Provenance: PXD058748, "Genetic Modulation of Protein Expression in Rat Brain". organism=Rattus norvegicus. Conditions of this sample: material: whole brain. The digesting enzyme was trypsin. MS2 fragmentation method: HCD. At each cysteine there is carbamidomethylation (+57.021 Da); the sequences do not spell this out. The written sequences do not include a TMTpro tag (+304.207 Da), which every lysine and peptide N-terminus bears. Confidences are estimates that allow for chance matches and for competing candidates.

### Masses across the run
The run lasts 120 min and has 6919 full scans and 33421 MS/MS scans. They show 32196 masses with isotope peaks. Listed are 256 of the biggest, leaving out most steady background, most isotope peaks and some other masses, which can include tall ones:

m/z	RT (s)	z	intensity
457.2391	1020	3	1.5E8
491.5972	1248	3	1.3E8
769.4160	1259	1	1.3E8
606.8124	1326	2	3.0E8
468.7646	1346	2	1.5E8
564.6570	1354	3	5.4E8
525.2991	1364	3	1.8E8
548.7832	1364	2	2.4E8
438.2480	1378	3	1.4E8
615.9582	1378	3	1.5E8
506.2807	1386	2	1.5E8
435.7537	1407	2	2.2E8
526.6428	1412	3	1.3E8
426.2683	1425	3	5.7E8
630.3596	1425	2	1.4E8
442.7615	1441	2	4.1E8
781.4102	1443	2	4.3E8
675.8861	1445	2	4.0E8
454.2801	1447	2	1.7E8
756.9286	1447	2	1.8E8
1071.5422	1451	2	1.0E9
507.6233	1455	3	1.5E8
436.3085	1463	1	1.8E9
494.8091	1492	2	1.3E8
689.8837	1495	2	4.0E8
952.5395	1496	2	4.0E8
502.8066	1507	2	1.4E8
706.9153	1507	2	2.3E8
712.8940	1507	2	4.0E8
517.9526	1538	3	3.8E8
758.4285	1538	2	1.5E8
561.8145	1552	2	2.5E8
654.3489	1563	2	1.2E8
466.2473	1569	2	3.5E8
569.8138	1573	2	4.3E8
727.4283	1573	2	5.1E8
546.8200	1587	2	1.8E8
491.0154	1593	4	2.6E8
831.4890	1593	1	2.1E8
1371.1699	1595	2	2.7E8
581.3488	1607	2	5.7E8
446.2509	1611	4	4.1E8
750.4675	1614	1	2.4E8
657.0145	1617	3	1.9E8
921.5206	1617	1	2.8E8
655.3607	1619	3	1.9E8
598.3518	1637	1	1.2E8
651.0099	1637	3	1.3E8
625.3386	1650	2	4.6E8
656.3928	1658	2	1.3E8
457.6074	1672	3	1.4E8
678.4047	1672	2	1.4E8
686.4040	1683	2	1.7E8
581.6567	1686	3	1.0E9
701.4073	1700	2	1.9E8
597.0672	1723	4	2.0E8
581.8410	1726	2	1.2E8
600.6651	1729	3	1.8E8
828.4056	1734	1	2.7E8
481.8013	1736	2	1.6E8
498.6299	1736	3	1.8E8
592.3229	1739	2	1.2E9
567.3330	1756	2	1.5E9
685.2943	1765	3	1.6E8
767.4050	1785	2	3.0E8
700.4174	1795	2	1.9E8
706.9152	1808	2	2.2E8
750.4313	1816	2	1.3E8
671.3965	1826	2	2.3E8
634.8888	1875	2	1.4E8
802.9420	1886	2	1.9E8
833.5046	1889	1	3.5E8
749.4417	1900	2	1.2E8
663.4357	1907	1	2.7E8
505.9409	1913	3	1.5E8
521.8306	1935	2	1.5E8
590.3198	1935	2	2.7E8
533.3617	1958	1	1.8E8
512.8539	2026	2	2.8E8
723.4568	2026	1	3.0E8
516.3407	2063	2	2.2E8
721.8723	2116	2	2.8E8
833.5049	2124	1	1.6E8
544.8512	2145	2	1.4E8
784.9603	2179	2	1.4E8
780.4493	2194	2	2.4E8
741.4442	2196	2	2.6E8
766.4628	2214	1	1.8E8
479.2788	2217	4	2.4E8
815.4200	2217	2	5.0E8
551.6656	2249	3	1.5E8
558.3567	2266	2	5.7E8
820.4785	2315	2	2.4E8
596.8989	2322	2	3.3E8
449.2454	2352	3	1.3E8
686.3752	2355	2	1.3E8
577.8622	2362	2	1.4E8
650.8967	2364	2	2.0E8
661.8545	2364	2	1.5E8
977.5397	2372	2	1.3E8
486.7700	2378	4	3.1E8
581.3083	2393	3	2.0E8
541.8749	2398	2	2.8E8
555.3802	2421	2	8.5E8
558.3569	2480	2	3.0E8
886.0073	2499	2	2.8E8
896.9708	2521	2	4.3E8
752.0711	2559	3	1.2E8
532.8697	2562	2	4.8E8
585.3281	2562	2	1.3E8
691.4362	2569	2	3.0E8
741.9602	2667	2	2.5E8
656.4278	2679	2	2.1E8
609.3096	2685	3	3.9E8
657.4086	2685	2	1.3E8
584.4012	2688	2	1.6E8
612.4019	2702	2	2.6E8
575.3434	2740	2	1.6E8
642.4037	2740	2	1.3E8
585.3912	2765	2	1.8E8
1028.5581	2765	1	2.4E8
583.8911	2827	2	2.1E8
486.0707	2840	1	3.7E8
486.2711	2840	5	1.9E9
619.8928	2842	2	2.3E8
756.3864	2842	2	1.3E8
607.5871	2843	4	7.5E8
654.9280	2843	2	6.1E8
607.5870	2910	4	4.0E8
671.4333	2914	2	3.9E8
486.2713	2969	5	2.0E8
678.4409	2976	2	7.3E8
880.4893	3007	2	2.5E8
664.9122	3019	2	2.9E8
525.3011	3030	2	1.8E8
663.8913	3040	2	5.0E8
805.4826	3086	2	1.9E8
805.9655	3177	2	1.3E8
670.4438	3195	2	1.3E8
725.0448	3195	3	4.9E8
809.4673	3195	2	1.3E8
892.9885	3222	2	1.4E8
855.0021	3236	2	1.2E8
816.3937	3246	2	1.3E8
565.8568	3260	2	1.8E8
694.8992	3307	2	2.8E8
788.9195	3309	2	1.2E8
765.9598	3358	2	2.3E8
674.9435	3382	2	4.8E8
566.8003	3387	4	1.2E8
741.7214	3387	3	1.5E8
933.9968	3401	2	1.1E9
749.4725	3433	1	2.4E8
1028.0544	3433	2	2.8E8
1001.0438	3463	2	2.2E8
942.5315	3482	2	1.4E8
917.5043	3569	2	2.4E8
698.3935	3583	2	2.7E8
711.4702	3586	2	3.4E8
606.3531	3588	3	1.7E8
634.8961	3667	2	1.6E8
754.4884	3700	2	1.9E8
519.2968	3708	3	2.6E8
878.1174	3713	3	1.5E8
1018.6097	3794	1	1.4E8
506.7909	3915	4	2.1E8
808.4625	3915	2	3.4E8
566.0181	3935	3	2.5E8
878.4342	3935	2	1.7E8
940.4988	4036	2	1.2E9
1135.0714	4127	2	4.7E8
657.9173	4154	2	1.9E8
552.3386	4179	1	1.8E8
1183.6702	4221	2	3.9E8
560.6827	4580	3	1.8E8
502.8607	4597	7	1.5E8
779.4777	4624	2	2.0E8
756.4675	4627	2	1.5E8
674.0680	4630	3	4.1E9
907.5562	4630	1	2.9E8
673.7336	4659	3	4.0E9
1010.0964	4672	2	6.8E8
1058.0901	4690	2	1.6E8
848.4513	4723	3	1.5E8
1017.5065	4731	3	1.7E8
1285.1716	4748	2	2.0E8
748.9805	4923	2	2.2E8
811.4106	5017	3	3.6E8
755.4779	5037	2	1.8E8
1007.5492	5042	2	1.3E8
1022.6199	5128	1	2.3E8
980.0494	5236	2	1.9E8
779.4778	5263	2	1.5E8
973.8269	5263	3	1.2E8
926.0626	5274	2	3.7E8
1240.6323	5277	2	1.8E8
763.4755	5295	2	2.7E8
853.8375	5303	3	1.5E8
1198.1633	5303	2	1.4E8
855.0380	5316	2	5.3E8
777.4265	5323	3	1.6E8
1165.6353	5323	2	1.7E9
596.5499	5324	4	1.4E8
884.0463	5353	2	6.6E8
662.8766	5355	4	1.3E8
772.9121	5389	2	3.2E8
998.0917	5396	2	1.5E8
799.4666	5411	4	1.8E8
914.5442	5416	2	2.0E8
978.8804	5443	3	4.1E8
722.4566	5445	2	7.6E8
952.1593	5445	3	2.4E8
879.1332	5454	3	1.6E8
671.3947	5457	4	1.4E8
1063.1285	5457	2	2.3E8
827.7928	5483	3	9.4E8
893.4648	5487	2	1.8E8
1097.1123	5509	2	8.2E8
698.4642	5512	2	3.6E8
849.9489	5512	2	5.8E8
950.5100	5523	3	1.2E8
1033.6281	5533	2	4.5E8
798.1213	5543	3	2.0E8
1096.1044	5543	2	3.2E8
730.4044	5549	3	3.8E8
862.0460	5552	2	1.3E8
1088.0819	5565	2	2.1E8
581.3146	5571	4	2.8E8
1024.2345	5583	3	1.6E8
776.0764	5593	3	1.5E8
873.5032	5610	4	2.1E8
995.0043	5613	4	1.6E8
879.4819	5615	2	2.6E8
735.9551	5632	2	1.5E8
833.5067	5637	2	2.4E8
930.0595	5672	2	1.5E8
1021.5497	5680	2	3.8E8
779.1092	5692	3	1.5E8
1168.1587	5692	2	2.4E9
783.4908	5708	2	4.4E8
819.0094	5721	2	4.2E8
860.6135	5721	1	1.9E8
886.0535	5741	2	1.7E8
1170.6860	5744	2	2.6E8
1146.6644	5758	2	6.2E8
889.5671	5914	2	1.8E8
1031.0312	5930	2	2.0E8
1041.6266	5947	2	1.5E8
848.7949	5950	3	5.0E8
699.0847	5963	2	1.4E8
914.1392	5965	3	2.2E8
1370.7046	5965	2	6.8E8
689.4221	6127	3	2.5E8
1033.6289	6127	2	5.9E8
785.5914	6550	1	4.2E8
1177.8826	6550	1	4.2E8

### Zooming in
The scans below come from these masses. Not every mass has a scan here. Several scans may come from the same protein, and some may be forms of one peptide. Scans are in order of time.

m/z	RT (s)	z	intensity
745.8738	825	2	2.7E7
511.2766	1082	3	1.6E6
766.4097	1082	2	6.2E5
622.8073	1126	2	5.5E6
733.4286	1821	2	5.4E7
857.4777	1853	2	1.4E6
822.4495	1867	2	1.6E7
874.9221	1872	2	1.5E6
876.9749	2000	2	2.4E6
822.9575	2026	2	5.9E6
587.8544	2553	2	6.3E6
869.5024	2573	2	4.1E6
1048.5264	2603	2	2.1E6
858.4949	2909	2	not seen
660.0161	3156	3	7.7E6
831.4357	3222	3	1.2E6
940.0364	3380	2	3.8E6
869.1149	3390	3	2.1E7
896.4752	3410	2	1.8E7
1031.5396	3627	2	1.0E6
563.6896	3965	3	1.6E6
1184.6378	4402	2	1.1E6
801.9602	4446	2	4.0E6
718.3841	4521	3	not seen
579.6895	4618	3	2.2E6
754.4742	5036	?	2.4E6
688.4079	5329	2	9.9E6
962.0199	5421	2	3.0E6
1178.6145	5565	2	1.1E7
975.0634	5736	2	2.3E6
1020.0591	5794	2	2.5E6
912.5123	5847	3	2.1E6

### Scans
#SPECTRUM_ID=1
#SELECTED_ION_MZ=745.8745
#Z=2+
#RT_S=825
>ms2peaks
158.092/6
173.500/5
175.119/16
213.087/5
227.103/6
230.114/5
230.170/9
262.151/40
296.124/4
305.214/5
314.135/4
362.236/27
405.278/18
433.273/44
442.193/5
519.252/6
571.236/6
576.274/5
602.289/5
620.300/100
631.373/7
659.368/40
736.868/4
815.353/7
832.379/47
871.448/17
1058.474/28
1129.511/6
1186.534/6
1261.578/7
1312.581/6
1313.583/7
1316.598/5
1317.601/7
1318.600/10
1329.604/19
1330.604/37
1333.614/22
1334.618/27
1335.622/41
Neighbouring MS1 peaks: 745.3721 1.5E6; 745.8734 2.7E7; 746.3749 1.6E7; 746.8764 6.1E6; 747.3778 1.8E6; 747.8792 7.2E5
What it could be: {"GAPEPDTQESR": "99%"}
Interpreted peaks: 620.300 y5; 832.379 y7; 433.273 b2; 262.151 y2; 659.368 b4; 1058.474 y9; 362.236 b1; 405.278 a2; 871.448 b6; 175.119 y1; 815.353 y7-NH3; 631.373 a4; 227.103 internal PE; 1129.511 y10; 158.092 y1-NH3; 519.252 y4; 571.236 internal PDTQE; 602.289 y5-H2O; 213.087 internal PD; 230.114 internal TQ; 442.193 internal PDTQ; 305.214 tag ion; 736.868 parent-H2O^2; 296.124 internal PDT-H2O; 314.135 internal PDT

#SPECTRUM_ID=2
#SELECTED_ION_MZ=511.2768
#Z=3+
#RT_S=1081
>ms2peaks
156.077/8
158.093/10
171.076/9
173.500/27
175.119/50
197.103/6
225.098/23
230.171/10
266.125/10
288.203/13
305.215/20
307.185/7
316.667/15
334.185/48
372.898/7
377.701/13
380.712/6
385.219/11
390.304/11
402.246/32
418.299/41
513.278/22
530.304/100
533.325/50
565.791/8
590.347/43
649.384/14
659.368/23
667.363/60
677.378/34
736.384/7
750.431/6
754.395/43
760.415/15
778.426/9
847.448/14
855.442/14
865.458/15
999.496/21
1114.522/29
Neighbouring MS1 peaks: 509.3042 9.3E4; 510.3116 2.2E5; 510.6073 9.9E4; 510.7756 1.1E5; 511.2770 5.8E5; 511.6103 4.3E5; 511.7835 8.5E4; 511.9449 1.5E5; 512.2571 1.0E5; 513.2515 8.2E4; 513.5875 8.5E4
What it could be: {"LDGSTSHQNLR": "99%"}
Interpreted peaks: 530.304 y4; 667.363 y5; 175.119 y1; 533.325 b2; 334.185 y5^2; 754.395 y6; 590.347 b3; 418.299 b1; 677.378 b4; 402.246 y3; 1114.522 y10; 225.098 internal SH; 659.368 b4-H2O; 513.278 y4-NH3; 999.496 y9; 305.215 tag ion; 865.458 b6; 760.415 b5-H2O; 649.384 a4; 855.442 y7; 847.448 b6-H2O; 288.203 y2; 377.701 y6^2; 385.219 y3-NH3; 390.304 a1; 158.093 y1-NH3; 266.125 internal HQ; 778.426 b5; 565.791 b8^2; 736.384 y6-H2O; 197.103 internal SH-CO; 750.431 a5

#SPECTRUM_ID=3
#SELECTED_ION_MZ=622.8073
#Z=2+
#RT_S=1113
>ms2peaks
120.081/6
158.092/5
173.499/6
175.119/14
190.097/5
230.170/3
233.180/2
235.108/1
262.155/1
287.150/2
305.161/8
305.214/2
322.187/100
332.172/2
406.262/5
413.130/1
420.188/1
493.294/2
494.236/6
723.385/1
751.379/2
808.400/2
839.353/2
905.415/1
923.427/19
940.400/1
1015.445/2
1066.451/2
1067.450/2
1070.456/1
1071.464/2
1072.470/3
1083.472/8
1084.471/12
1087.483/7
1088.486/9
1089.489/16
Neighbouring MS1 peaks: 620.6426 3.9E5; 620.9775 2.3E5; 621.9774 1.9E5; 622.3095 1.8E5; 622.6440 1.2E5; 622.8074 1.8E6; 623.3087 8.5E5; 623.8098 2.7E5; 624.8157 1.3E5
What it could be: {"TSEEGDFR": "99%"}
Interpreted peaks: 322.187 y2; 923.427 b6; 175.119 y1; 305.161 y2-NH3; 120.081 imm F; 494.236 y4; 158.092 y1-NH3; 406.262 b1; 751.379 b4; 493.294 b2; 305.214 tag ion; 839.353 y7; 808.400 b5; 723.385 a4; 905.415 b6-H2O

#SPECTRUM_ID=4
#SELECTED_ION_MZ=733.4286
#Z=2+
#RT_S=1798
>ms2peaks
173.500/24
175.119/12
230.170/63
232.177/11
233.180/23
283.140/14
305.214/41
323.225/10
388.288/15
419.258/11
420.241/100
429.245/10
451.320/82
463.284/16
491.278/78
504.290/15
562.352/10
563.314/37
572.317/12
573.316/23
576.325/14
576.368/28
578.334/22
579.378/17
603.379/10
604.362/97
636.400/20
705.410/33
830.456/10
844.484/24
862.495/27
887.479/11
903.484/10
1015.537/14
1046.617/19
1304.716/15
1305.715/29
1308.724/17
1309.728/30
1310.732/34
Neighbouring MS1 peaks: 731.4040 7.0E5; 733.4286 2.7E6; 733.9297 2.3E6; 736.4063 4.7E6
What it could be: {"DALEPGQK": "95%"}
Interpreted peaks: 420.241 b1; 604.362 b3; 451.320 y1; 491.278 b2; 305.214 tag ion; 576.368 a3; 862.495 y5; 844.484 y5-H2O; 636.400 y3; 1046.617 y7; 579.378 y2; 463.284 a2; 283.140 internal PGQ; 1015.537 b7; 887.479 b6; 830.456 b5; 562.352 y2-NH3

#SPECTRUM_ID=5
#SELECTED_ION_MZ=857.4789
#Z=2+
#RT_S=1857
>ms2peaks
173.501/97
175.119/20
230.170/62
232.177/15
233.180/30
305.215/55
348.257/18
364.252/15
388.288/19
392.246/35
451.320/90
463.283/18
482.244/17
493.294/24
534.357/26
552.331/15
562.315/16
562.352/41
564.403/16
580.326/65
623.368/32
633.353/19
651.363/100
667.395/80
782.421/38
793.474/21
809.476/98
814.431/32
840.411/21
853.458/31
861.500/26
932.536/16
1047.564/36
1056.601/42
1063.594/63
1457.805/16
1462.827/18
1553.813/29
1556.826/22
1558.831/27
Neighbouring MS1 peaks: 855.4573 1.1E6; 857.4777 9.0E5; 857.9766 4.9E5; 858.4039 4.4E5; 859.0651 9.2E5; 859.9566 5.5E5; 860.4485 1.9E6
What it could be: {"STSAPLADSEK": "99%"}
Interpreted peaks: 651.363 b4; 451.320 y1; 667.395 y3; 580.326 b3; 1063.594 y7; 305.215 tag ion; 562.352 y2-H2O; 782.421 y4; 1047.564 b8; 392.246 b1; 623.368 a4; 853.458 y5; 861.500 b6; 493.294 b2; 633.353 b4-H2O; 562.315 b3-H2O; 932.536 b7; 364.252 a1; 552.331 a3

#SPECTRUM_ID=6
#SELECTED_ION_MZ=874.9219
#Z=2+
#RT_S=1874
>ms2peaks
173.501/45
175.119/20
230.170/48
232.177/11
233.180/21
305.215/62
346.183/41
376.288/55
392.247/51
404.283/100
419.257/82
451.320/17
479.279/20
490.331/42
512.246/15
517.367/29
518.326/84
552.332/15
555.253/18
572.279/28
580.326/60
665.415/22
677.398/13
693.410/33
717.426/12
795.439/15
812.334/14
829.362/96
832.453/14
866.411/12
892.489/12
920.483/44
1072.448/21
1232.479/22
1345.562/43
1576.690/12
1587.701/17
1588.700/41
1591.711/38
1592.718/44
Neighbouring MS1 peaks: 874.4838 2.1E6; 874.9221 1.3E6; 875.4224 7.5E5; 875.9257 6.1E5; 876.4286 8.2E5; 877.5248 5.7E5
What it could be: {"VLCGGEPCPENGR": "99%"}
Interpreted peaks: 404.283 b1; 829.362 y7; 305.215 tag ion; 376.288 a1; 920.483 b6; 1345.562 y12; 346.183 y3; 517.367 b2; 572.279 y5; 1232.479 y11; 1072.448 y10; 175.119 y1; 555.253 y5-NH3; 812.334 y7-NH3; 677.398 b3; 892.489 a6; 866.411 parent-NH3^2

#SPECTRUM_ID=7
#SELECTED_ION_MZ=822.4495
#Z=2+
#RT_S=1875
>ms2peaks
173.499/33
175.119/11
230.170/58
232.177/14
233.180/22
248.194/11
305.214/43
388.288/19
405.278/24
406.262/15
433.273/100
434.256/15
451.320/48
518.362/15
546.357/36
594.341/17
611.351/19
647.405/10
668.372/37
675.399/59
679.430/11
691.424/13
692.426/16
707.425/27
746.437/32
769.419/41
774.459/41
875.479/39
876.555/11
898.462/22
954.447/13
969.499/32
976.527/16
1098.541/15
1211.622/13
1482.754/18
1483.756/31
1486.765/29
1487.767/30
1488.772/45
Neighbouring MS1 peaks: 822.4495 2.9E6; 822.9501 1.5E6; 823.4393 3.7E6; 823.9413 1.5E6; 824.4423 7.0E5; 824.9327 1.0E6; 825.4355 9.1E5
What it could be: {"QLEAETGCK": "99%"}
Interpreted peaks: 433.273 b1; 675.399 b3; 451.320 y1; 305.214 tag ion; 769.419 y4; 875.479 b5; 668.372 y3; 546.357 b2; 746.437 b4; 969.499 y6; 405.278 a1; 898.462 y5; 611.351 y2; 976.527 b6; 518.362 a2; 1098.541 y7; 1211.622 y8; 647.405 a3

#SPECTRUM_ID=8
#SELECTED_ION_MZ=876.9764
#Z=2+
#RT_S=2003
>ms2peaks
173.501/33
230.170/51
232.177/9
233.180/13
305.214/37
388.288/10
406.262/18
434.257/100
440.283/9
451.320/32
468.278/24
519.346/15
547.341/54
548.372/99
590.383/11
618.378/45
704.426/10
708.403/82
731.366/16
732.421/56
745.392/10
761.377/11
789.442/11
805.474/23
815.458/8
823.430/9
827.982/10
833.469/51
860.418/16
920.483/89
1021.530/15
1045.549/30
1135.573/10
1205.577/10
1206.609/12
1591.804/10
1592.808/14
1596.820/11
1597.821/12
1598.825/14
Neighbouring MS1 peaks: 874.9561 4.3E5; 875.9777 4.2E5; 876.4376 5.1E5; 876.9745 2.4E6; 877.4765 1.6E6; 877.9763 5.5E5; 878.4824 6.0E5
What it could be: {"ELANTPDCPK": "99%"}
Interpreted peaks: 434.257 b1; 548.372 y2; 920.483 y5; 708.403 y3; 732.421 b4; 547.341 b2; 833.469 b5; 618.378 b3; 305.214 tag ion; 451.320 y1; 1045.549 b7; 805.474 a5; 406.262 a1; 519.346 a2; 1021.530 y6; 1206.609 y8; 590.383 a3; 1135.573 y7; 704.426 a4; 1205.577 b8; 823.430 y4; 815.458 b5-H2O

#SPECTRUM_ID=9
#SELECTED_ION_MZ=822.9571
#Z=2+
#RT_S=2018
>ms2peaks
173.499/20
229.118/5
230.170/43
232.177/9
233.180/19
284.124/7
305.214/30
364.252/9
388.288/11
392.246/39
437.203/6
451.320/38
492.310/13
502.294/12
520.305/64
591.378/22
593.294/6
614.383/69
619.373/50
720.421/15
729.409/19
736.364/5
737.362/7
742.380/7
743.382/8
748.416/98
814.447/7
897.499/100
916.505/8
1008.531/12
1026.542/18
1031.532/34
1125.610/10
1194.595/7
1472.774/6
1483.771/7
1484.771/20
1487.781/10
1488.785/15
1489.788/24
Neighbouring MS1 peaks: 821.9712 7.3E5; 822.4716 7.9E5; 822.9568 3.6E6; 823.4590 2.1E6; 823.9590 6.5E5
What it could be: {"SQVEPADYK": "99%"}
Interpreted peaks: 897.499 y5; 748.416 b4; 614.383 y2; 520.305 b2; 619.373 b3; 392.246 b1; 451.320 y1; 1031.532 b7; 305.214 tag ion; 591.378 a3; 729.409 y3; 1026.542 y6; 720.421 a4; 492.310 a2; 502.294 b2-H2O; 1008.531 y6-H2O; 1125.610 y7; 364.252 a1; 916.505 b6; 284.124 internal PAD; 1194.595 b8; 814.447 parent-NH3^2; 229.118 internal VE

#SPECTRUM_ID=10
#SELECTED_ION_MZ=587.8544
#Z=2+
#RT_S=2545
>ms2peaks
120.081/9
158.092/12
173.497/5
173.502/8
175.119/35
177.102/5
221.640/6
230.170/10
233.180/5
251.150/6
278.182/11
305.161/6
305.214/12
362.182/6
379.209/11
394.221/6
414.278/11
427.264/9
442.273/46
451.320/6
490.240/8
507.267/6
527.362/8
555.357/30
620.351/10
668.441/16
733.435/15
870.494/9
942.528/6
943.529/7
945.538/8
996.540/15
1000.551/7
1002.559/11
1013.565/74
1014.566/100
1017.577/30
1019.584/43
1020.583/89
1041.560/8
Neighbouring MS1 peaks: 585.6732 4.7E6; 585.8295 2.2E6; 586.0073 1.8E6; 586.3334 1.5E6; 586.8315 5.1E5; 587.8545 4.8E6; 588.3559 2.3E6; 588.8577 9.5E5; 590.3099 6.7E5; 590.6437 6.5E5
What it could be: {"HLLQGFR": "99%"}
Interpreted peaks: 442.273 b1; 175.119 y1; 555.357 b2; 668.441 b3; 733.435 y6; 305.214 tag ion; 158.092 y1-NH3; 414.278 a1; 379.209 y3; 620.351 y5; 120.081 imm F; 427.264 b5^2; 490.240 y4-NH3; 527.362 a2; 362.182 y3-NH3; 305.161 y2-NH3; 507.267 y4

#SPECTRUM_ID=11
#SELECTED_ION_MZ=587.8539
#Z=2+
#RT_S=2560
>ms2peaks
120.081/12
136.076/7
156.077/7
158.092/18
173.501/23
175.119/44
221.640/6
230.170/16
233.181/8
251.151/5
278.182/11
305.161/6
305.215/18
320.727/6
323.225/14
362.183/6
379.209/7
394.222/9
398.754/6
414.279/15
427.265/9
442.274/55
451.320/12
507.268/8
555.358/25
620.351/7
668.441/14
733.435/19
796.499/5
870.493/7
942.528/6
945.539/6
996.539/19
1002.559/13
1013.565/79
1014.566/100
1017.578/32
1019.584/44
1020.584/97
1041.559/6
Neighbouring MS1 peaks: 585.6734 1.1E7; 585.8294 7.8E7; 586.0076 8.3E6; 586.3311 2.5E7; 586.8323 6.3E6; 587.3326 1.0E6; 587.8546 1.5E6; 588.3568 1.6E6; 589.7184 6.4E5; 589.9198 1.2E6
Same precursor as scan 10 and at about the same time. Shared peaks include scan 10's b2, b3, b5^2, y1, y3, y4, y5 and y6.
What it could be: {"HLLQGFR": "99%"}
Interpreted peaks: 442.274 b1; 175.119 y1; 555.358 b2; 733.435 y6; 305.215 tag ion; 158.092 y1-NH3; 414.279 a1; 668.441 b3; 120.081 imm F; 427.265 b5^2; 507.268 y4; 379.209 y3; 620.351 y5; 362.183 y3-NH3; 398.754 b4^2; 305.161 y2-NH3; 796.499 b4

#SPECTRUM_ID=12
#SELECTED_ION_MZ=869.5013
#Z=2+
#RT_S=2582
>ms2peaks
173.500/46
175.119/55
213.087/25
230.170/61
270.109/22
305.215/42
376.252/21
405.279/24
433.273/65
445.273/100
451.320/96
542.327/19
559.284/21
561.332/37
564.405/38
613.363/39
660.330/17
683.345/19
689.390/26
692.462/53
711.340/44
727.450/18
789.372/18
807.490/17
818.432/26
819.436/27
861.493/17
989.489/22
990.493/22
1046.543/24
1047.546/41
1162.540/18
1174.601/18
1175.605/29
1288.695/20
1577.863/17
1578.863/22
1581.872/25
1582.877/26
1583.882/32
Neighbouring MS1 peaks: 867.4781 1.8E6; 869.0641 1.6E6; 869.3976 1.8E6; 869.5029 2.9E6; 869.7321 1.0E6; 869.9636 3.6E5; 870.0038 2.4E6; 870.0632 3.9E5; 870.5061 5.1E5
What it could be: {"QQQELDGALK": "99%"}
Interpreted peaks: 451.320 y1; 433.273 b1; 692.462 y4; 305.215 tag ion; 564.405 y2; 561.332 b2; 819.436 b4+i; 689.390 b3; 818.432 b4; 1046.543 b6; 405.279 a1; 1288.695 y9-NH3; 1174.601 b8; 807.490 y5

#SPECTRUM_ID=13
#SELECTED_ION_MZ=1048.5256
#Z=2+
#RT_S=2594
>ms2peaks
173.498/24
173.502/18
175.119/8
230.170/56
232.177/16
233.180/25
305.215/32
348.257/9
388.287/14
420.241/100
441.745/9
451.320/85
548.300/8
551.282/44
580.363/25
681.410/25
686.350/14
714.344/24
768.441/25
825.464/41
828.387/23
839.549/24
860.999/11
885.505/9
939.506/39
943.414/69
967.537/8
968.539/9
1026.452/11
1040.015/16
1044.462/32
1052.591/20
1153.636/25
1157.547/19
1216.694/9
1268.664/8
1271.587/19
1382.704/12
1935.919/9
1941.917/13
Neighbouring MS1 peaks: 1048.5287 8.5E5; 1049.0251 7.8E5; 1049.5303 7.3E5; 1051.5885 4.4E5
What it could be: {"DMYNDTLNGSTEK": "99%"}
Interpreted peaks: 420.241 b1; 451.320 y1; 943.414 b5; 551.282 b2; 825.464 y5; 939.506 y6; 1044.462 b6; 305.215 tag ion; 580.363 y2; 681.410 y3; 768.441 y4; 1153.636 y8; 714.344 b3; 828.387 b4; 1052.591 y7; 1271.587 b8; 1157.547 b7; 1040.015 parent-NH3^2; 686.350 a3; 1382.704 y10; 1026.452 b6-H2O; 1268.664 y9

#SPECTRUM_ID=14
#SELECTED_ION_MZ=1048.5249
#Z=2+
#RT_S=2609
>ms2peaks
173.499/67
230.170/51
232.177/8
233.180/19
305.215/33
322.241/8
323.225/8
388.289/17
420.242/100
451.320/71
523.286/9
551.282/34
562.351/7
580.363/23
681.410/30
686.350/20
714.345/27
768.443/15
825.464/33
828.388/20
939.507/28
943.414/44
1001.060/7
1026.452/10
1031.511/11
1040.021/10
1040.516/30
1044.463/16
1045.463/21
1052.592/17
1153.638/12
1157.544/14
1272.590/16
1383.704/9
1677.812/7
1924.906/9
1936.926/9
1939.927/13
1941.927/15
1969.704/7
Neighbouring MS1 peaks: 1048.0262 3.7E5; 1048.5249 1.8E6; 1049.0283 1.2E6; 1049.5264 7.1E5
The same precursor as scan 13 and at about the same time. The peaks in common include that scan's y1, y2, y3, y4, y5, y6, y7 and y8.
What it could be: {"DMYNDTLNGSTEK": "99%"}
Interpreted peaks: 420.242 b1; 451.320 y1; 943.414 b5; 551.282 b2; 305.215 tag ion; 825.464 y5; 681.410 y3; 939.507 y6; 714.345 b3; 580.363 y2; 1045.463 b6+i; 686.350 a3; 828.388 b4; 1052.592 y7; 1044.463 b6; 768.443 y4; 1157.544 b7; 1153.638 y8; 1026.452 b6-H2O; 1040.021 parent-NH3^2; 523.286 a2; 562.351 y2-H2O

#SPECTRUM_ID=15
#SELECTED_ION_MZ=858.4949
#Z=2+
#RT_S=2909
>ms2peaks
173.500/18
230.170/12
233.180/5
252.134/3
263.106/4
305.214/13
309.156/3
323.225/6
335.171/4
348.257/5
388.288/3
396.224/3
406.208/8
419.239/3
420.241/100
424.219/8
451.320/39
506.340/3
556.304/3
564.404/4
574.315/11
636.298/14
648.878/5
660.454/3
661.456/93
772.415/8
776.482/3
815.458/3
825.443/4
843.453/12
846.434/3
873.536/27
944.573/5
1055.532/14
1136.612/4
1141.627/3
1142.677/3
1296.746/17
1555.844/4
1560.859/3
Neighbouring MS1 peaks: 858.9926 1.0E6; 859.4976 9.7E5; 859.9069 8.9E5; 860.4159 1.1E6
What it could be: {"DPGPTAPDPLK": "99%"}
Interpreted peaks: 420.241 b1; 661.456 y3; 451.320 y1; 873.536 y5; 1296.746 y10; 1055.532 b8; 305.214 tag ion; 843.453 b6; 574.315 b3; 772.415 b5; 424.219 internal PGPTA; 944.573 y6; 648.878 y10^2; 564.404 y2; 825.443 b6-H2O; 1142.677 y8; 556.304 b3-H2O; 252.134 internal PGP; 815.458 a6; 776.482 y4

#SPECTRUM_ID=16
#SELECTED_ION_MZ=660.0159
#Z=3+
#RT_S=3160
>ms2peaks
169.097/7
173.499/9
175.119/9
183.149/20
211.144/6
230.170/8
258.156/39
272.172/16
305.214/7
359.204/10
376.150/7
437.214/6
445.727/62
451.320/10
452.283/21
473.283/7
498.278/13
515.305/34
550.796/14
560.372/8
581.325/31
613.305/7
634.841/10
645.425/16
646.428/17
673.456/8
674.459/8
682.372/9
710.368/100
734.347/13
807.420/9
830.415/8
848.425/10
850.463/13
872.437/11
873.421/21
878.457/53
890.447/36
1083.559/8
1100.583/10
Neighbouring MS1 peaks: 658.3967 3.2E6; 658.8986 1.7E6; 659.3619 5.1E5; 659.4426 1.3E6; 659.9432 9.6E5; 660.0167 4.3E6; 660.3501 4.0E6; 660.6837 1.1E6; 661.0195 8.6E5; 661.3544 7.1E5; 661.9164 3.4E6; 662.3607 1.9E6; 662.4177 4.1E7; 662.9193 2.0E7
What it could be: {"FEEPAPLPYDSRPR": "99%"}
Interpreted peaks: 710.368 b3; 445.727 y7^2; 878.457 b5; 258.156 y4^2; 890.447 y7; 515.305 y4; 581.325 b2; 873.421 y7-NH3; 452.283 b1; 183.149 internal PL-CO; 272.172 y2; 550.796 y9^2; 498.278 y4-NH3; 850.463 a5; 872.437 y7-H2O; 634.841 y11^2; 1100.583 y9; 682.372 a3; 175.119 y1; 807.420 b4; 1083.559 y9-NH3; 305.214 tag ion; 376.150 internal PYD; 169.097 internal PA; 613.305 y5-NH3; 211.144 internal PL; 437.214 y7-NH3^2

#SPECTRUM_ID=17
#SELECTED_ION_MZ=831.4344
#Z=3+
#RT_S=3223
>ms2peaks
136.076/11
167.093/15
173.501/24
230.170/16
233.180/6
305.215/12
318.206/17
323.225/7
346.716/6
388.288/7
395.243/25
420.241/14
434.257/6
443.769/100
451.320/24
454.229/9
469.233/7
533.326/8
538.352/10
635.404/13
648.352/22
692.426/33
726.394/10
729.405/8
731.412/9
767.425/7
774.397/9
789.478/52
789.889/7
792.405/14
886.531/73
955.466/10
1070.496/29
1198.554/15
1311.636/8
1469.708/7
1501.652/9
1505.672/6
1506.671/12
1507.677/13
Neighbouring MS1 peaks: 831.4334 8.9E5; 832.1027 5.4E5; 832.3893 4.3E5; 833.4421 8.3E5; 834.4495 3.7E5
What it could be: {"DLDGSYDQLTGHPPGPSK": "99%"}
Interpreted peaks: 443.769 y6^2; 886.531 y6; 789.478 y5; 692.426 y4; 1070.496 b7; 395.243 y5^2; 451.320 y1; 648.352 b3; 318.206 y3^2; 1198.554 b8; 792.405 b5; 420.241 b1; 635.404 y3; 305.215 tag ion; 136.076 imm Y; 955.466 b6; 538.352 y2; 774.397 b5-H2O; 533.326 b2; 1311.636 b9; 1469.708 b11; 346.716 y4^2

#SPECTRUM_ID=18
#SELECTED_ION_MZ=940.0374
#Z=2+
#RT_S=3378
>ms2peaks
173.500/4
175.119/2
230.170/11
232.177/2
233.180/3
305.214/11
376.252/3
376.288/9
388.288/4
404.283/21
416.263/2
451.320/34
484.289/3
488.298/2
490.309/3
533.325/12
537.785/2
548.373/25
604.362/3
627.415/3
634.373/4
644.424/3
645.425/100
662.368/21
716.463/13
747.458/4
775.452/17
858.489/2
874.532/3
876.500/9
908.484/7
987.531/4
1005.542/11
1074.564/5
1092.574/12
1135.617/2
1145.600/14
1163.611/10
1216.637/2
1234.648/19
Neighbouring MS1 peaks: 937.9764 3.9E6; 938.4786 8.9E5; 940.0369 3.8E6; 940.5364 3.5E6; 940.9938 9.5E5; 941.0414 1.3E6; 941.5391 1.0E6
What it could be: {"VEELTESAAPPK": "99%"}
Interpreted peaks: 645.425 y3; 451.320 y1; 548.373 y2; 404.283 b1; 662.368 b3; 1234.648 b9; 775.452 b4; 1145.600 b8-H2O; 716.463 y4; 1092.574 b7; 533.325 b2; 1005.542 b6; 305.214 tag ion; 1163.611 b8; 876.500 b5; 376.288 a1; 1074.564 b7-H2O; 987.531 b6-H2O; 634.373 a3; 747.458 a4; 874.532 y6; 627.415 y3-H2O; 858.489 b5-H2O; 1135.617 a8; 1216.637 b9-H2O

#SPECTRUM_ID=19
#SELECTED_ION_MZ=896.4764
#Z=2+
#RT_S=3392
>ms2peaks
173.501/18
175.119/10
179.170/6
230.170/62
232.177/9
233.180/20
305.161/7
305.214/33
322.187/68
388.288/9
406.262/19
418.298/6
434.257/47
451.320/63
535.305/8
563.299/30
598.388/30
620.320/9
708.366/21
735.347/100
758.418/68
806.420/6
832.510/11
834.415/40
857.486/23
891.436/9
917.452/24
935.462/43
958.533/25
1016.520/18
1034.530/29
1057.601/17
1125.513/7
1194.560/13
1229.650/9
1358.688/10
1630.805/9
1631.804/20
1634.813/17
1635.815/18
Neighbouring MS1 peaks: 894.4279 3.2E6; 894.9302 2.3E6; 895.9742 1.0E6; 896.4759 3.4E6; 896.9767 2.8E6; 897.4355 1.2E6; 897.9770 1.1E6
What it could be: {"EEGDVTVCFK": "99%"}
Interpreted peaks: 735.347 b4; 758.418 y3; 451.320 y1; 434.257 b1; 935.462 b6; 834.415 b5; 305.214 tag ion; 563.299 b2; 598.388 y2; 1034.530 b7; 958.533 y5; 917.452 b6-H2O; 857.486 y4; 406.262 a1; 1016.520 b7-H2O; 1057.601 y6; 1194.560 b8; 1358.688 y9; 620.320 b3; 1229.650 y8; 535.305 a2; 806.420 a5

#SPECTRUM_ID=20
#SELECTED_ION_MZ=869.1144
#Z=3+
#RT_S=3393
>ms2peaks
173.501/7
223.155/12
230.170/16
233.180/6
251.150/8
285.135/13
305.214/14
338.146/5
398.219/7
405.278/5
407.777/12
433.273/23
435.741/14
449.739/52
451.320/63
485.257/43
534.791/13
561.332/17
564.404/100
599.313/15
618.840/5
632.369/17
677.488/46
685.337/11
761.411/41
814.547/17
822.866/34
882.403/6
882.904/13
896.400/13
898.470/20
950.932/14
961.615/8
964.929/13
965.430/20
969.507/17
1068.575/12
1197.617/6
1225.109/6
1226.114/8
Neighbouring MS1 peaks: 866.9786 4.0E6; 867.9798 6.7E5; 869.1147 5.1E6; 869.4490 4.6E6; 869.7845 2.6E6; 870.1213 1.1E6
What it could be: {"QQAEHAVEGDCDFHILK": "99%"}
Interpreted peaks: 564.404 y2; 451.320 y1; 449.739 b5^2; 677.488 y3; 485.257 b6^2; 761.411 b4; 822.866 b12^2; 433.273 b1; 965.430 b14^2+i; 898.470 b5; 969.507 b6; 561.332 b2; 632.369 b3; 814.547 y4; 599.313 b8^2; 305.214 tag ion; 285.135 internal FH; 964.929 b14^2; 534.791 b7^2; 896.400 b13^2; 223.155 internal HI-CO; 407.777 y4^2; 1068.575 b7; 685.337 b10^2; 961.615 y5; 251.150 internal HI; 398.219 internal FHI; 1197.617 b8; 618.840 y7^2; 338.146 internal AEH; 405.278 a1

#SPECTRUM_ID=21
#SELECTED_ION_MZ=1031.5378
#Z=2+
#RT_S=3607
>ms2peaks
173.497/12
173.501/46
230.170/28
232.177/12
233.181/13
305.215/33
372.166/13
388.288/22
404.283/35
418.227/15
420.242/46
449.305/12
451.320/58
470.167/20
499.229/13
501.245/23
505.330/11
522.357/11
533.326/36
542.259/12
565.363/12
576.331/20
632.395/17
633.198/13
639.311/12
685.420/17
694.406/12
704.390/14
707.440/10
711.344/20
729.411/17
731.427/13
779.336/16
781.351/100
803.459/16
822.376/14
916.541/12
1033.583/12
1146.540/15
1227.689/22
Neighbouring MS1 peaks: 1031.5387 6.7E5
What it could be: {"VGDQVICYEENK": "99%"}
Interpreted peaks: 451.320 y1; 404.283 b1; 305.215 tag ion; 576.331 b3; 803.459 b5; 1146.540 y6; 704.390 b4; 694.406 y3; 565.363 y2; 916.541 b6

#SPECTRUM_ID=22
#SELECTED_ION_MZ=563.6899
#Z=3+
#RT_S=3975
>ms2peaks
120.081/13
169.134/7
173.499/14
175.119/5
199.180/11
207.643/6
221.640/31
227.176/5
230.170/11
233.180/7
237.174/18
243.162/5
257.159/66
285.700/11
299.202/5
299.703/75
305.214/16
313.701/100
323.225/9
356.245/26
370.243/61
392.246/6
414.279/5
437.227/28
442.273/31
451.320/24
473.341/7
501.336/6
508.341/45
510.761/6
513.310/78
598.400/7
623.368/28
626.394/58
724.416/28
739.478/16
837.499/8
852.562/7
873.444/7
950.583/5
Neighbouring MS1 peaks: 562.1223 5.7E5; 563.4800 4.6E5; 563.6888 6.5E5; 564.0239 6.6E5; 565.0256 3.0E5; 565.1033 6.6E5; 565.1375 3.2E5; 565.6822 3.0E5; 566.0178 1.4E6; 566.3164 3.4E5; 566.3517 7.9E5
What it could be: {"HAIILLTDGK": "99%"}
Interpreted peaks: 313.701 b3^2; 513.310 b2; 257.159 b2^2; 370.243 b4^2; 626.394 b3; 508.341 y2; 221.640 b1^2; 442.273 b1; 623.368 y3; 724.416 y4; 451.320 y1; 739.478 b4; 305.214 tag ion; 199.180 internal II-CO; 837.499 y5; 598.400 a3; 852.562 b5; 950.583 y6; 414.279 a1; 227.176 internal II

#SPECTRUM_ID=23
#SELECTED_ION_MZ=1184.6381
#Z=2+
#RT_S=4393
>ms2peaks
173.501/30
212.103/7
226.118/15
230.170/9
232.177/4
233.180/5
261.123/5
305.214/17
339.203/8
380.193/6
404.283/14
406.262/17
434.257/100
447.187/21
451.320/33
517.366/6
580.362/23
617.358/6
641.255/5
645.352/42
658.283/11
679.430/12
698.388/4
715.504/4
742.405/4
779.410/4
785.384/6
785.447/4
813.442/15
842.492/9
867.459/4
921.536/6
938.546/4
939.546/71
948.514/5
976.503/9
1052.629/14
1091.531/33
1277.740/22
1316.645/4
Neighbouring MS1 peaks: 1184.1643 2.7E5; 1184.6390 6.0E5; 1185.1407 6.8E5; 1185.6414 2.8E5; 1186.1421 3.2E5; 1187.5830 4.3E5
What it could be: {"EPNPAYDPQLPYVEK": "99%"}
Interpreted peaks: 434.257 b1; 939.546 y5; 645.352 b3; 451.320 y1; 1091.531 b7; 580.362 y2; 1277.740 y8; 447.187 internal PAYD; 305.214 tag ion; 406.262 a1; 226.118 internal PQ; 813.442 b5; 1052.629 y6; 679.430 y3; 658.283 internal PNPAYD; 842.492 y4; 976.503 b6; 339.203 internal PQL; 212.103 internal PN; 380.193 internal PNPA; 617.358 a3; 921.536 y5-H2O; 948.514 a6; 261.123 internal PY; 1316.645 b9; 742.405 b4; 785.447 a5; 698.388 internal PQLPYV

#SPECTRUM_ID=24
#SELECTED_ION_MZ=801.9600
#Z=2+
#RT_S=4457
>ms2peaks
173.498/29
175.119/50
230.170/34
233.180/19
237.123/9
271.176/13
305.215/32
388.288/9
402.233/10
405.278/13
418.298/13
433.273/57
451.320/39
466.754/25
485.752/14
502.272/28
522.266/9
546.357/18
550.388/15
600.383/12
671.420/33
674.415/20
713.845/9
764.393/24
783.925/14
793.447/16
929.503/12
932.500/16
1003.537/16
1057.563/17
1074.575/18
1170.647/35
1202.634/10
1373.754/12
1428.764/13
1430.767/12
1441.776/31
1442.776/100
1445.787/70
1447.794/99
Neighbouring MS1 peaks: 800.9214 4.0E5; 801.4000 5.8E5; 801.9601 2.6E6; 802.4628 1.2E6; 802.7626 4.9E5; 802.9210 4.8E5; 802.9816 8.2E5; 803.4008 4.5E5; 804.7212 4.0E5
What it could be: {"QLQEEAAQLIR": "99%"}
Interpreted peaks: 433.273 b1; 175.119 y1; 1170.647 y10; 671.420 y6; 305.215 tag ion; 674.415 b3; 546.357 b2; 1074.575 b7; 1057.563 y9; 932.500 b5; 793.447 parent-NH3^2; 1003.537 b6; 405.278 a1; 271.176 y2-NH3; 929.503 y8; 600.383 y5; 1202.634 b8

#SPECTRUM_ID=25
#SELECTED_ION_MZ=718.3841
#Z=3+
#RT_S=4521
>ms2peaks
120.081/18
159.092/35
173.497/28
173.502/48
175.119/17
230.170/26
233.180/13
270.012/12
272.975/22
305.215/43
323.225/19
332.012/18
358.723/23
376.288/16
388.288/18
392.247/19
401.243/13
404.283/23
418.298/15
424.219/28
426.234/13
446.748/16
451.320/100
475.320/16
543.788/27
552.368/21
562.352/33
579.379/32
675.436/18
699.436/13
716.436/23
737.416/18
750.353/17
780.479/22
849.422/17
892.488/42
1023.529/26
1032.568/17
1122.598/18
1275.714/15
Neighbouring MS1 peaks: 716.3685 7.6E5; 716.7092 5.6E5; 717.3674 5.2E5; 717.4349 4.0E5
What it could be: {"SLGLCGMVWEHQK": "99%"}
Interpreted peaks: 451.320 y1; 305.215 tag ion; 892.488 b6; 159.092 imm W; 562.352 b3; 579.379 y2; 1023.529 b7; 716.436 y3; 358.723 y3^2; 392.247 b1; 675.436 b4; 1122.598 b8

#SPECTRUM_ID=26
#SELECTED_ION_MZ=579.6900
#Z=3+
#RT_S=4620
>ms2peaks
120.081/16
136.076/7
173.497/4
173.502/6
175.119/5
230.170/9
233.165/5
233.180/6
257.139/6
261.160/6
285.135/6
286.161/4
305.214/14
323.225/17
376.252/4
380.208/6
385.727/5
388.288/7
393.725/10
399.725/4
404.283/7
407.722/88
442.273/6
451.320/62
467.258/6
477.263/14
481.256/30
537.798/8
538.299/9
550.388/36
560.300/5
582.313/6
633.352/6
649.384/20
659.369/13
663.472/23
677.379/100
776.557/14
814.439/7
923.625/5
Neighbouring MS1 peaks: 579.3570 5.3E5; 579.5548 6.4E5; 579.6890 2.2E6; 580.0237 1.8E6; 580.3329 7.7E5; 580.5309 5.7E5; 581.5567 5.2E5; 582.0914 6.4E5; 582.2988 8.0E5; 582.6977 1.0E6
What it could be: {"GDTVHFLLVK": "99%"}
Interpreted peaks: 677.379 b4; 407.722 b5^2; 451.320 y1; 550.388 y2; 481.256 b6^2; 663.472 y3; 649.384 a4; 120.081 imm F; 776.557 y4; 305.214 tag ion; 477.263 b2; 659.369 b4-H2O; 538.299 b7^2+i; 537.798 b7^2; 814.439 b5; 257.139 internal HF-CO; 261.160 internal FL; 285.135 internal HF; 923.625 y5; 560.300 b3-H2O; 233.165 internal FL-CO

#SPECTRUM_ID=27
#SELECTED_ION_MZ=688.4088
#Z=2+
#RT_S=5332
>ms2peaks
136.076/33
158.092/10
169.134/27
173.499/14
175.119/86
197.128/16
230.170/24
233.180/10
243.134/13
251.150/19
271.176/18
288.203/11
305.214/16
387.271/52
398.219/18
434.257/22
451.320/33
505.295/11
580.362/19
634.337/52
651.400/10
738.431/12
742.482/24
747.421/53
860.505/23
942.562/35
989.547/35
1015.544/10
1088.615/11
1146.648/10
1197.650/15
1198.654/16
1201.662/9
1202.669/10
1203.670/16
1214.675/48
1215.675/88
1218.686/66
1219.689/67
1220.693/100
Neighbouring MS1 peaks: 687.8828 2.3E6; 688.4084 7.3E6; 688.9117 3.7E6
What it could be: {"EAEILEVLR": "99%"}
Interpreted peaks: 175.119 y1; 747.421 b4; 634.337 b3; 387.271 y3; 989.547 b6; 942.562 y8; 742.482 y6; 860.505 b5; 434.257 b1; 271.176 y2-NH3; 305.214 tag ion; 288.203 y2; 505.295 b2; 1088.615 b7; 158.092 y1-NH3

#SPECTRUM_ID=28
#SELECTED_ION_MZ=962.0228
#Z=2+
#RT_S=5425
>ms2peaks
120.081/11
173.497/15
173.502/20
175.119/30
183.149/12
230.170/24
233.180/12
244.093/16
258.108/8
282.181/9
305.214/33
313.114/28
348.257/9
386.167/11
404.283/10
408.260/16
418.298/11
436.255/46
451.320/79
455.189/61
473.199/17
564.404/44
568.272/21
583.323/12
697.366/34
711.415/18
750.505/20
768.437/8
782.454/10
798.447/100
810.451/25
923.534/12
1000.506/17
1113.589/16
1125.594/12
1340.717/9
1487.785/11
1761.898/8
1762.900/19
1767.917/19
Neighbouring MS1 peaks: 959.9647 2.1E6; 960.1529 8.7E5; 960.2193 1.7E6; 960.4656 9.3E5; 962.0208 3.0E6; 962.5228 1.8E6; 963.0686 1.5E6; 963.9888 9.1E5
What it could be: {"MFNIISDSPSPIAAR": "99%"}
Interpreted peaks: 798.447 y8; 436.255 b1; 697.366 b3; 305.214 tag ion; 175.119 y1; 810.451 b4; 711.415 y7; 1000.506 y10; 1113.589 y11; 408.260 a1; 583.323 b2; 1125.594 b7; 923.534 b5; 120.081 imm F; 1487.785 y14; 782.454 a4; 282.181 internal PIA; 1340.717 y13

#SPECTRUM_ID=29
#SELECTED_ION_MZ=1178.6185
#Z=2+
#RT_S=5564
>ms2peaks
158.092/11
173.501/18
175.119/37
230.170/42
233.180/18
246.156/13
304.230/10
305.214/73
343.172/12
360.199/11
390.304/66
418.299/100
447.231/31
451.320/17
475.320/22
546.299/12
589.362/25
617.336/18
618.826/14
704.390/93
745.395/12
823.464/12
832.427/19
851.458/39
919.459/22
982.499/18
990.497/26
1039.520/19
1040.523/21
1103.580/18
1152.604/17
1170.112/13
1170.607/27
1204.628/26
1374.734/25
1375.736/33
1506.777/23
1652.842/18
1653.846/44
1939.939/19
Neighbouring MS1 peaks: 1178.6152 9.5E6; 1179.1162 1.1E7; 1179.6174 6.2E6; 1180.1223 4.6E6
What it could be: {"LGNDFMGLTLASSQAVSNAR": "99%"}
Interpreted peaks: 418.299 b1; 704.390 b4; 305.214 tag ion; 390.304 a1; 851.458 b5; 175.119 y1; 1375.736 y14+i; 447.231 y4; 1170.607 parent-NH3^2+i; 990.497 y10; 1204.628 y12; 589.362 b3; 1374.734 y14; 475.320 b2; 919.459 y9; 1040.523 b7+i; 1039.520 b7; 832.427 y8; 617.336 y6; 982.499 b6; 1652.842 y16; 1103.580 y11; 1152.604 b8; 1170.112 parent-NH3^2; 246.156 y2; 823.464 a5; 546.299 y5; 745.395 y7; 343.172 y3-NH3; 158.092 y1-NH3; 360.199 y3

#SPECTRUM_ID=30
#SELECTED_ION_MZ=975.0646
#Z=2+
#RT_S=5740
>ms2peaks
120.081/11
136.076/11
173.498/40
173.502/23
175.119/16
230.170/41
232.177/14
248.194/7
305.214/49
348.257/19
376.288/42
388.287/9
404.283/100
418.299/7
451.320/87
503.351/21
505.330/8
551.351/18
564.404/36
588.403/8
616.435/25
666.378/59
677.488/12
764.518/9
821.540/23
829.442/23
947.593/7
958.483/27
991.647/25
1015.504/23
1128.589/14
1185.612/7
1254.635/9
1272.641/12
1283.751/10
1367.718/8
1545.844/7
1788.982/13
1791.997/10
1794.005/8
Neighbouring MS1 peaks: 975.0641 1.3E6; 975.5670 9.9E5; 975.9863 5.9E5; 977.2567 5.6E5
What it could be: {"VFDYEGLGSLLK": "99%"}
Interpreted peaks: 404.283 b1; 451.320 y1; 666.378 b3; 305.214 tag ion; 376.288 a1; 564.404 y2; 958.483 b5; 991.647 y7; 1015.504 b6; 829.442 b4; 821.540 y5; 551.351 b2; 1128.589 b7; 1272.641 b9; 677.488 y3; 136.076 imm Y; 120.081 imm F; 1283.751 y9; 1254.635 b9-H2O; 764.518 y4; 1367.718 b10-H2O; 1185.612 b8; 1545.844 y11

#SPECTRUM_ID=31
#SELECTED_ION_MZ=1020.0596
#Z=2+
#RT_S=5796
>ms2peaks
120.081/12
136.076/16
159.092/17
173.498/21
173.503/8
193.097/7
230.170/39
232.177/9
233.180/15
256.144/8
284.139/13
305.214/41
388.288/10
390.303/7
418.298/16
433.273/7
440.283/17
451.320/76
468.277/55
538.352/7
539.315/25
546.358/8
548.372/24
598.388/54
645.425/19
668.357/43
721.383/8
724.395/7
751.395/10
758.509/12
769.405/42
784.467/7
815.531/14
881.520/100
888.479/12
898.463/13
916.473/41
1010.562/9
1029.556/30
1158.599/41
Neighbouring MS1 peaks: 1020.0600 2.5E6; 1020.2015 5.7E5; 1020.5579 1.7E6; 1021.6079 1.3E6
What it could be: {"YAETFLEPWFK": "99%"}
Interpreted peaks: 881.520 y4; 451.320 y1; 468.277 b1; 598.388 y2; 668.357 b3; 769.405 b4; 305.214 tag ion; 1158.599 b7; 916.473 b5; 1029.556 b6; 539.315 b2; 159.092 imm W; 440.283 a1; 136.076 imm Y; 284.139 internal PW; 898.463 b5-H2O; 888.479 a5; 120.081 imm F; 751.395 b4-H2O; 1010.562 y5; 256.144 internal PW-CO; 784.467 y3

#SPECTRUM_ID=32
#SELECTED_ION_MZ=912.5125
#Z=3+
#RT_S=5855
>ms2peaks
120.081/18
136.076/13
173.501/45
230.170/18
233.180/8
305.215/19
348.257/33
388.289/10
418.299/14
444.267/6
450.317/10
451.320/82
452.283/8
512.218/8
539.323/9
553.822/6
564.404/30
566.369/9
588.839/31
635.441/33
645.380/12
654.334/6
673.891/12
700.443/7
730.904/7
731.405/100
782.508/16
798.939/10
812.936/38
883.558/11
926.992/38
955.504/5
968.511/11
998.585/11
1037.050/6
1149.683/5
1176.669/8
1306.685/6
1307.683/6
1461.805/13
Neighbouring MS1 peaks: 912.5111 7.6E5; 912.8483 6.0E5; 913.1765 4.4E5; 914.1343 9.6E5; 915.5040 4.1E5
What it could be: {"SRPLEFAAIGDYLDTFALK": "99%"}
Interpreted peaks: 731.405 b11^2; 451.320 y1; 812.936 b12^2; 926.992 b14^2; 635.441 y3; 588.839 b8^2; 564.404 y2; 305.215 tag ion; 120.081 imm F; 782.508 y4; 136.076 imm Y; 1461.805 b11; 645.380 b9^2; 673.891 b10^2; 968.511 b15-H2O^2; 883.558 y5; 998.585 y6; 1176.669 b8; 444.267 b5^2

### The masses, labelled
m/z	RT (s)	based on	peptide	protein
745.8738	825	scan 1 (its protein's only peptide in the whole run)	GAPEPDTQESR	Sirt5 (rests on one peptide)
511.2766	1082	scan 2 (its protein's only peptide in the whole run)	LDGSTSHQNLR	Fsd1 (rests on one peptide)
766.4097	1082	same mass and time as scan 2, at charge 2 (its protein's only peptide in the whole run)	LDGSTSHQNLR	Fsd1 (rests on one peptide)
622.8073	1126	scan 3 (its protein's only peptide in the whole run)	TSEEGDFR	Jam3 (rests on one peptide)
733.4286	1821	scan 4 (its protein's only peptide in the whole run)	DALEPGQK	Aprt (rests on one peptide)
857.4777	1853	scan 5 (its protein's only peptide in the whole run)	STSAPLADSEK	Arhgap32 (rests on one peptide)
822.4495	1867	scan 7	QLEAETGCK	Qki
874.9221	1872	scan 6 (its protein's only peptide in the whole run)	VLCGGEPCPENGR	Magi2 (rests on one peptide)
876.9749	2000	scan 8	ELANTPDCPK	Pitpnb
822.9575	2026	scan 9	SQVEPADYK	Pitpnb
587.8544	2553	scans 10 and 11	HLLQGFR	Ahsg
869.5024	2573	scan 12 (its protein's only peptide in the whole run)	QQQELDGALK	Slk (rests on one peptide)
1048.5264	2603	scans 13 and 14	DMYNDTLNGSTEK	Qki
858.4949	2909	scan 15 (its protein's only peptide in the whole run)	DPGPTAPDPLK	Map6 (rests on one peptide)
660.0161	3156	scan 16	FEEPAPLPYDSRPR	Tjp1
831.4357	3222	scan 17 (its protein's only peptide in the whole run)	DLDGSYDQLTGHPPGPSK	Kcnip2 (rests on one peptide)
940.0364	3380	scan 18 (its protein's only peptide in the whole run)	VEELTESAAPPK	Ark2n (rests on one peptide)
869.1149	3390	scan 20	QQAEHAVEGDCDFHILK	Ahsg
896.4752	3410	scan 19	EEGDVTVCFK	Dctn4
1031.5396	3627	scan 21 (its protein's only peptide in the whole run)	VGDQVICYEENK	Mtif2 (rests on one peptide)
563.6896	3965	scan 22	HAIILLTDGK	Complement C2 (Q7TP05)
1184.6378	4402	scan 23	EPNPAYDPQLPYVEK	Tjp1
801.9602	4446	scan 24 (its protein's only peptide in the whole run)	QLQEEAAQLIR	Lzts3 (rests on one peptide)
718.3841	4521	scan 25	SLGLCGMVWEHQK	Complement C2 (Q7TP05)
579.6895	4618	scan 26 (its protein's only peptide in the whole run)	GDTVHFLLVK	Vps8 (rests on one peptide)
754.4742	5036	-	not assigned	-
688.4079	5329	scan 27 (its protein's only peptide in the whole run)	EAEILEVLR	Cpox (rests on one peptide)
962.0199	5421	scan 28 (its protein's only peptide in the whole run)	MFNIISDSPSPIAAR	Rasa1 (rests on one peptide)
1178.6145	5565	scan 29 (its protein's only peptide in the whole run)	LGNDFMGLTLASSQAVSNAR	Glod4 (rests on one peptide)
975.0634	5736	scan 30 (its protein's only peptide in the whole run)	VFDYEGLGSLLK	Dock5 (rests on one peptide)
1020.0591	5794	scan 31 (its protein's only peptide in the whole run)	YAETFLEPWFK	THUMP domain containing 1 (A0ABK0LET2) (rests on one peptide)
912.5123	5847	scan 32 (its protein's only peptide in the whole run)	SRPLEFAAIGDYLDTFALK	Snx30 (rests on one peptide)

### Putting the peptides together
- Scans 7, 13 and 14: 2 peptides of KH domain-containing RNA-binding protein QKI (Qki, Q91XU1). These scans cover residues 55-67 and 112-120 of its 341 residues.
- Scans 8 and 9: 2 peptides of Phosphatidylinositol transfer protein beta isoform (Pitpnb, P53812). These scans cover residues 147-155 and 180-189 of its 271 residues.
- Scans 10, 11 and 20: 2 peptides of Alpha-2-HS-glycoprotein (Ahsg, P24090). These scans cover residues 51-57 and 104-120 of its 352 residues.
- Scans 16 and 23: 2 peptides of Tight junction protein ZO-1 (Tjp1, A0A0G2K2P5). These scans cover residues 1034-1048 and 1131-1144 of its 1765 residues.
- Scans 22 and 25: 2 peptides of Complement C2 (Q7TP05). These scans cover residues 186-195 and 826-838 of its 1116 residues.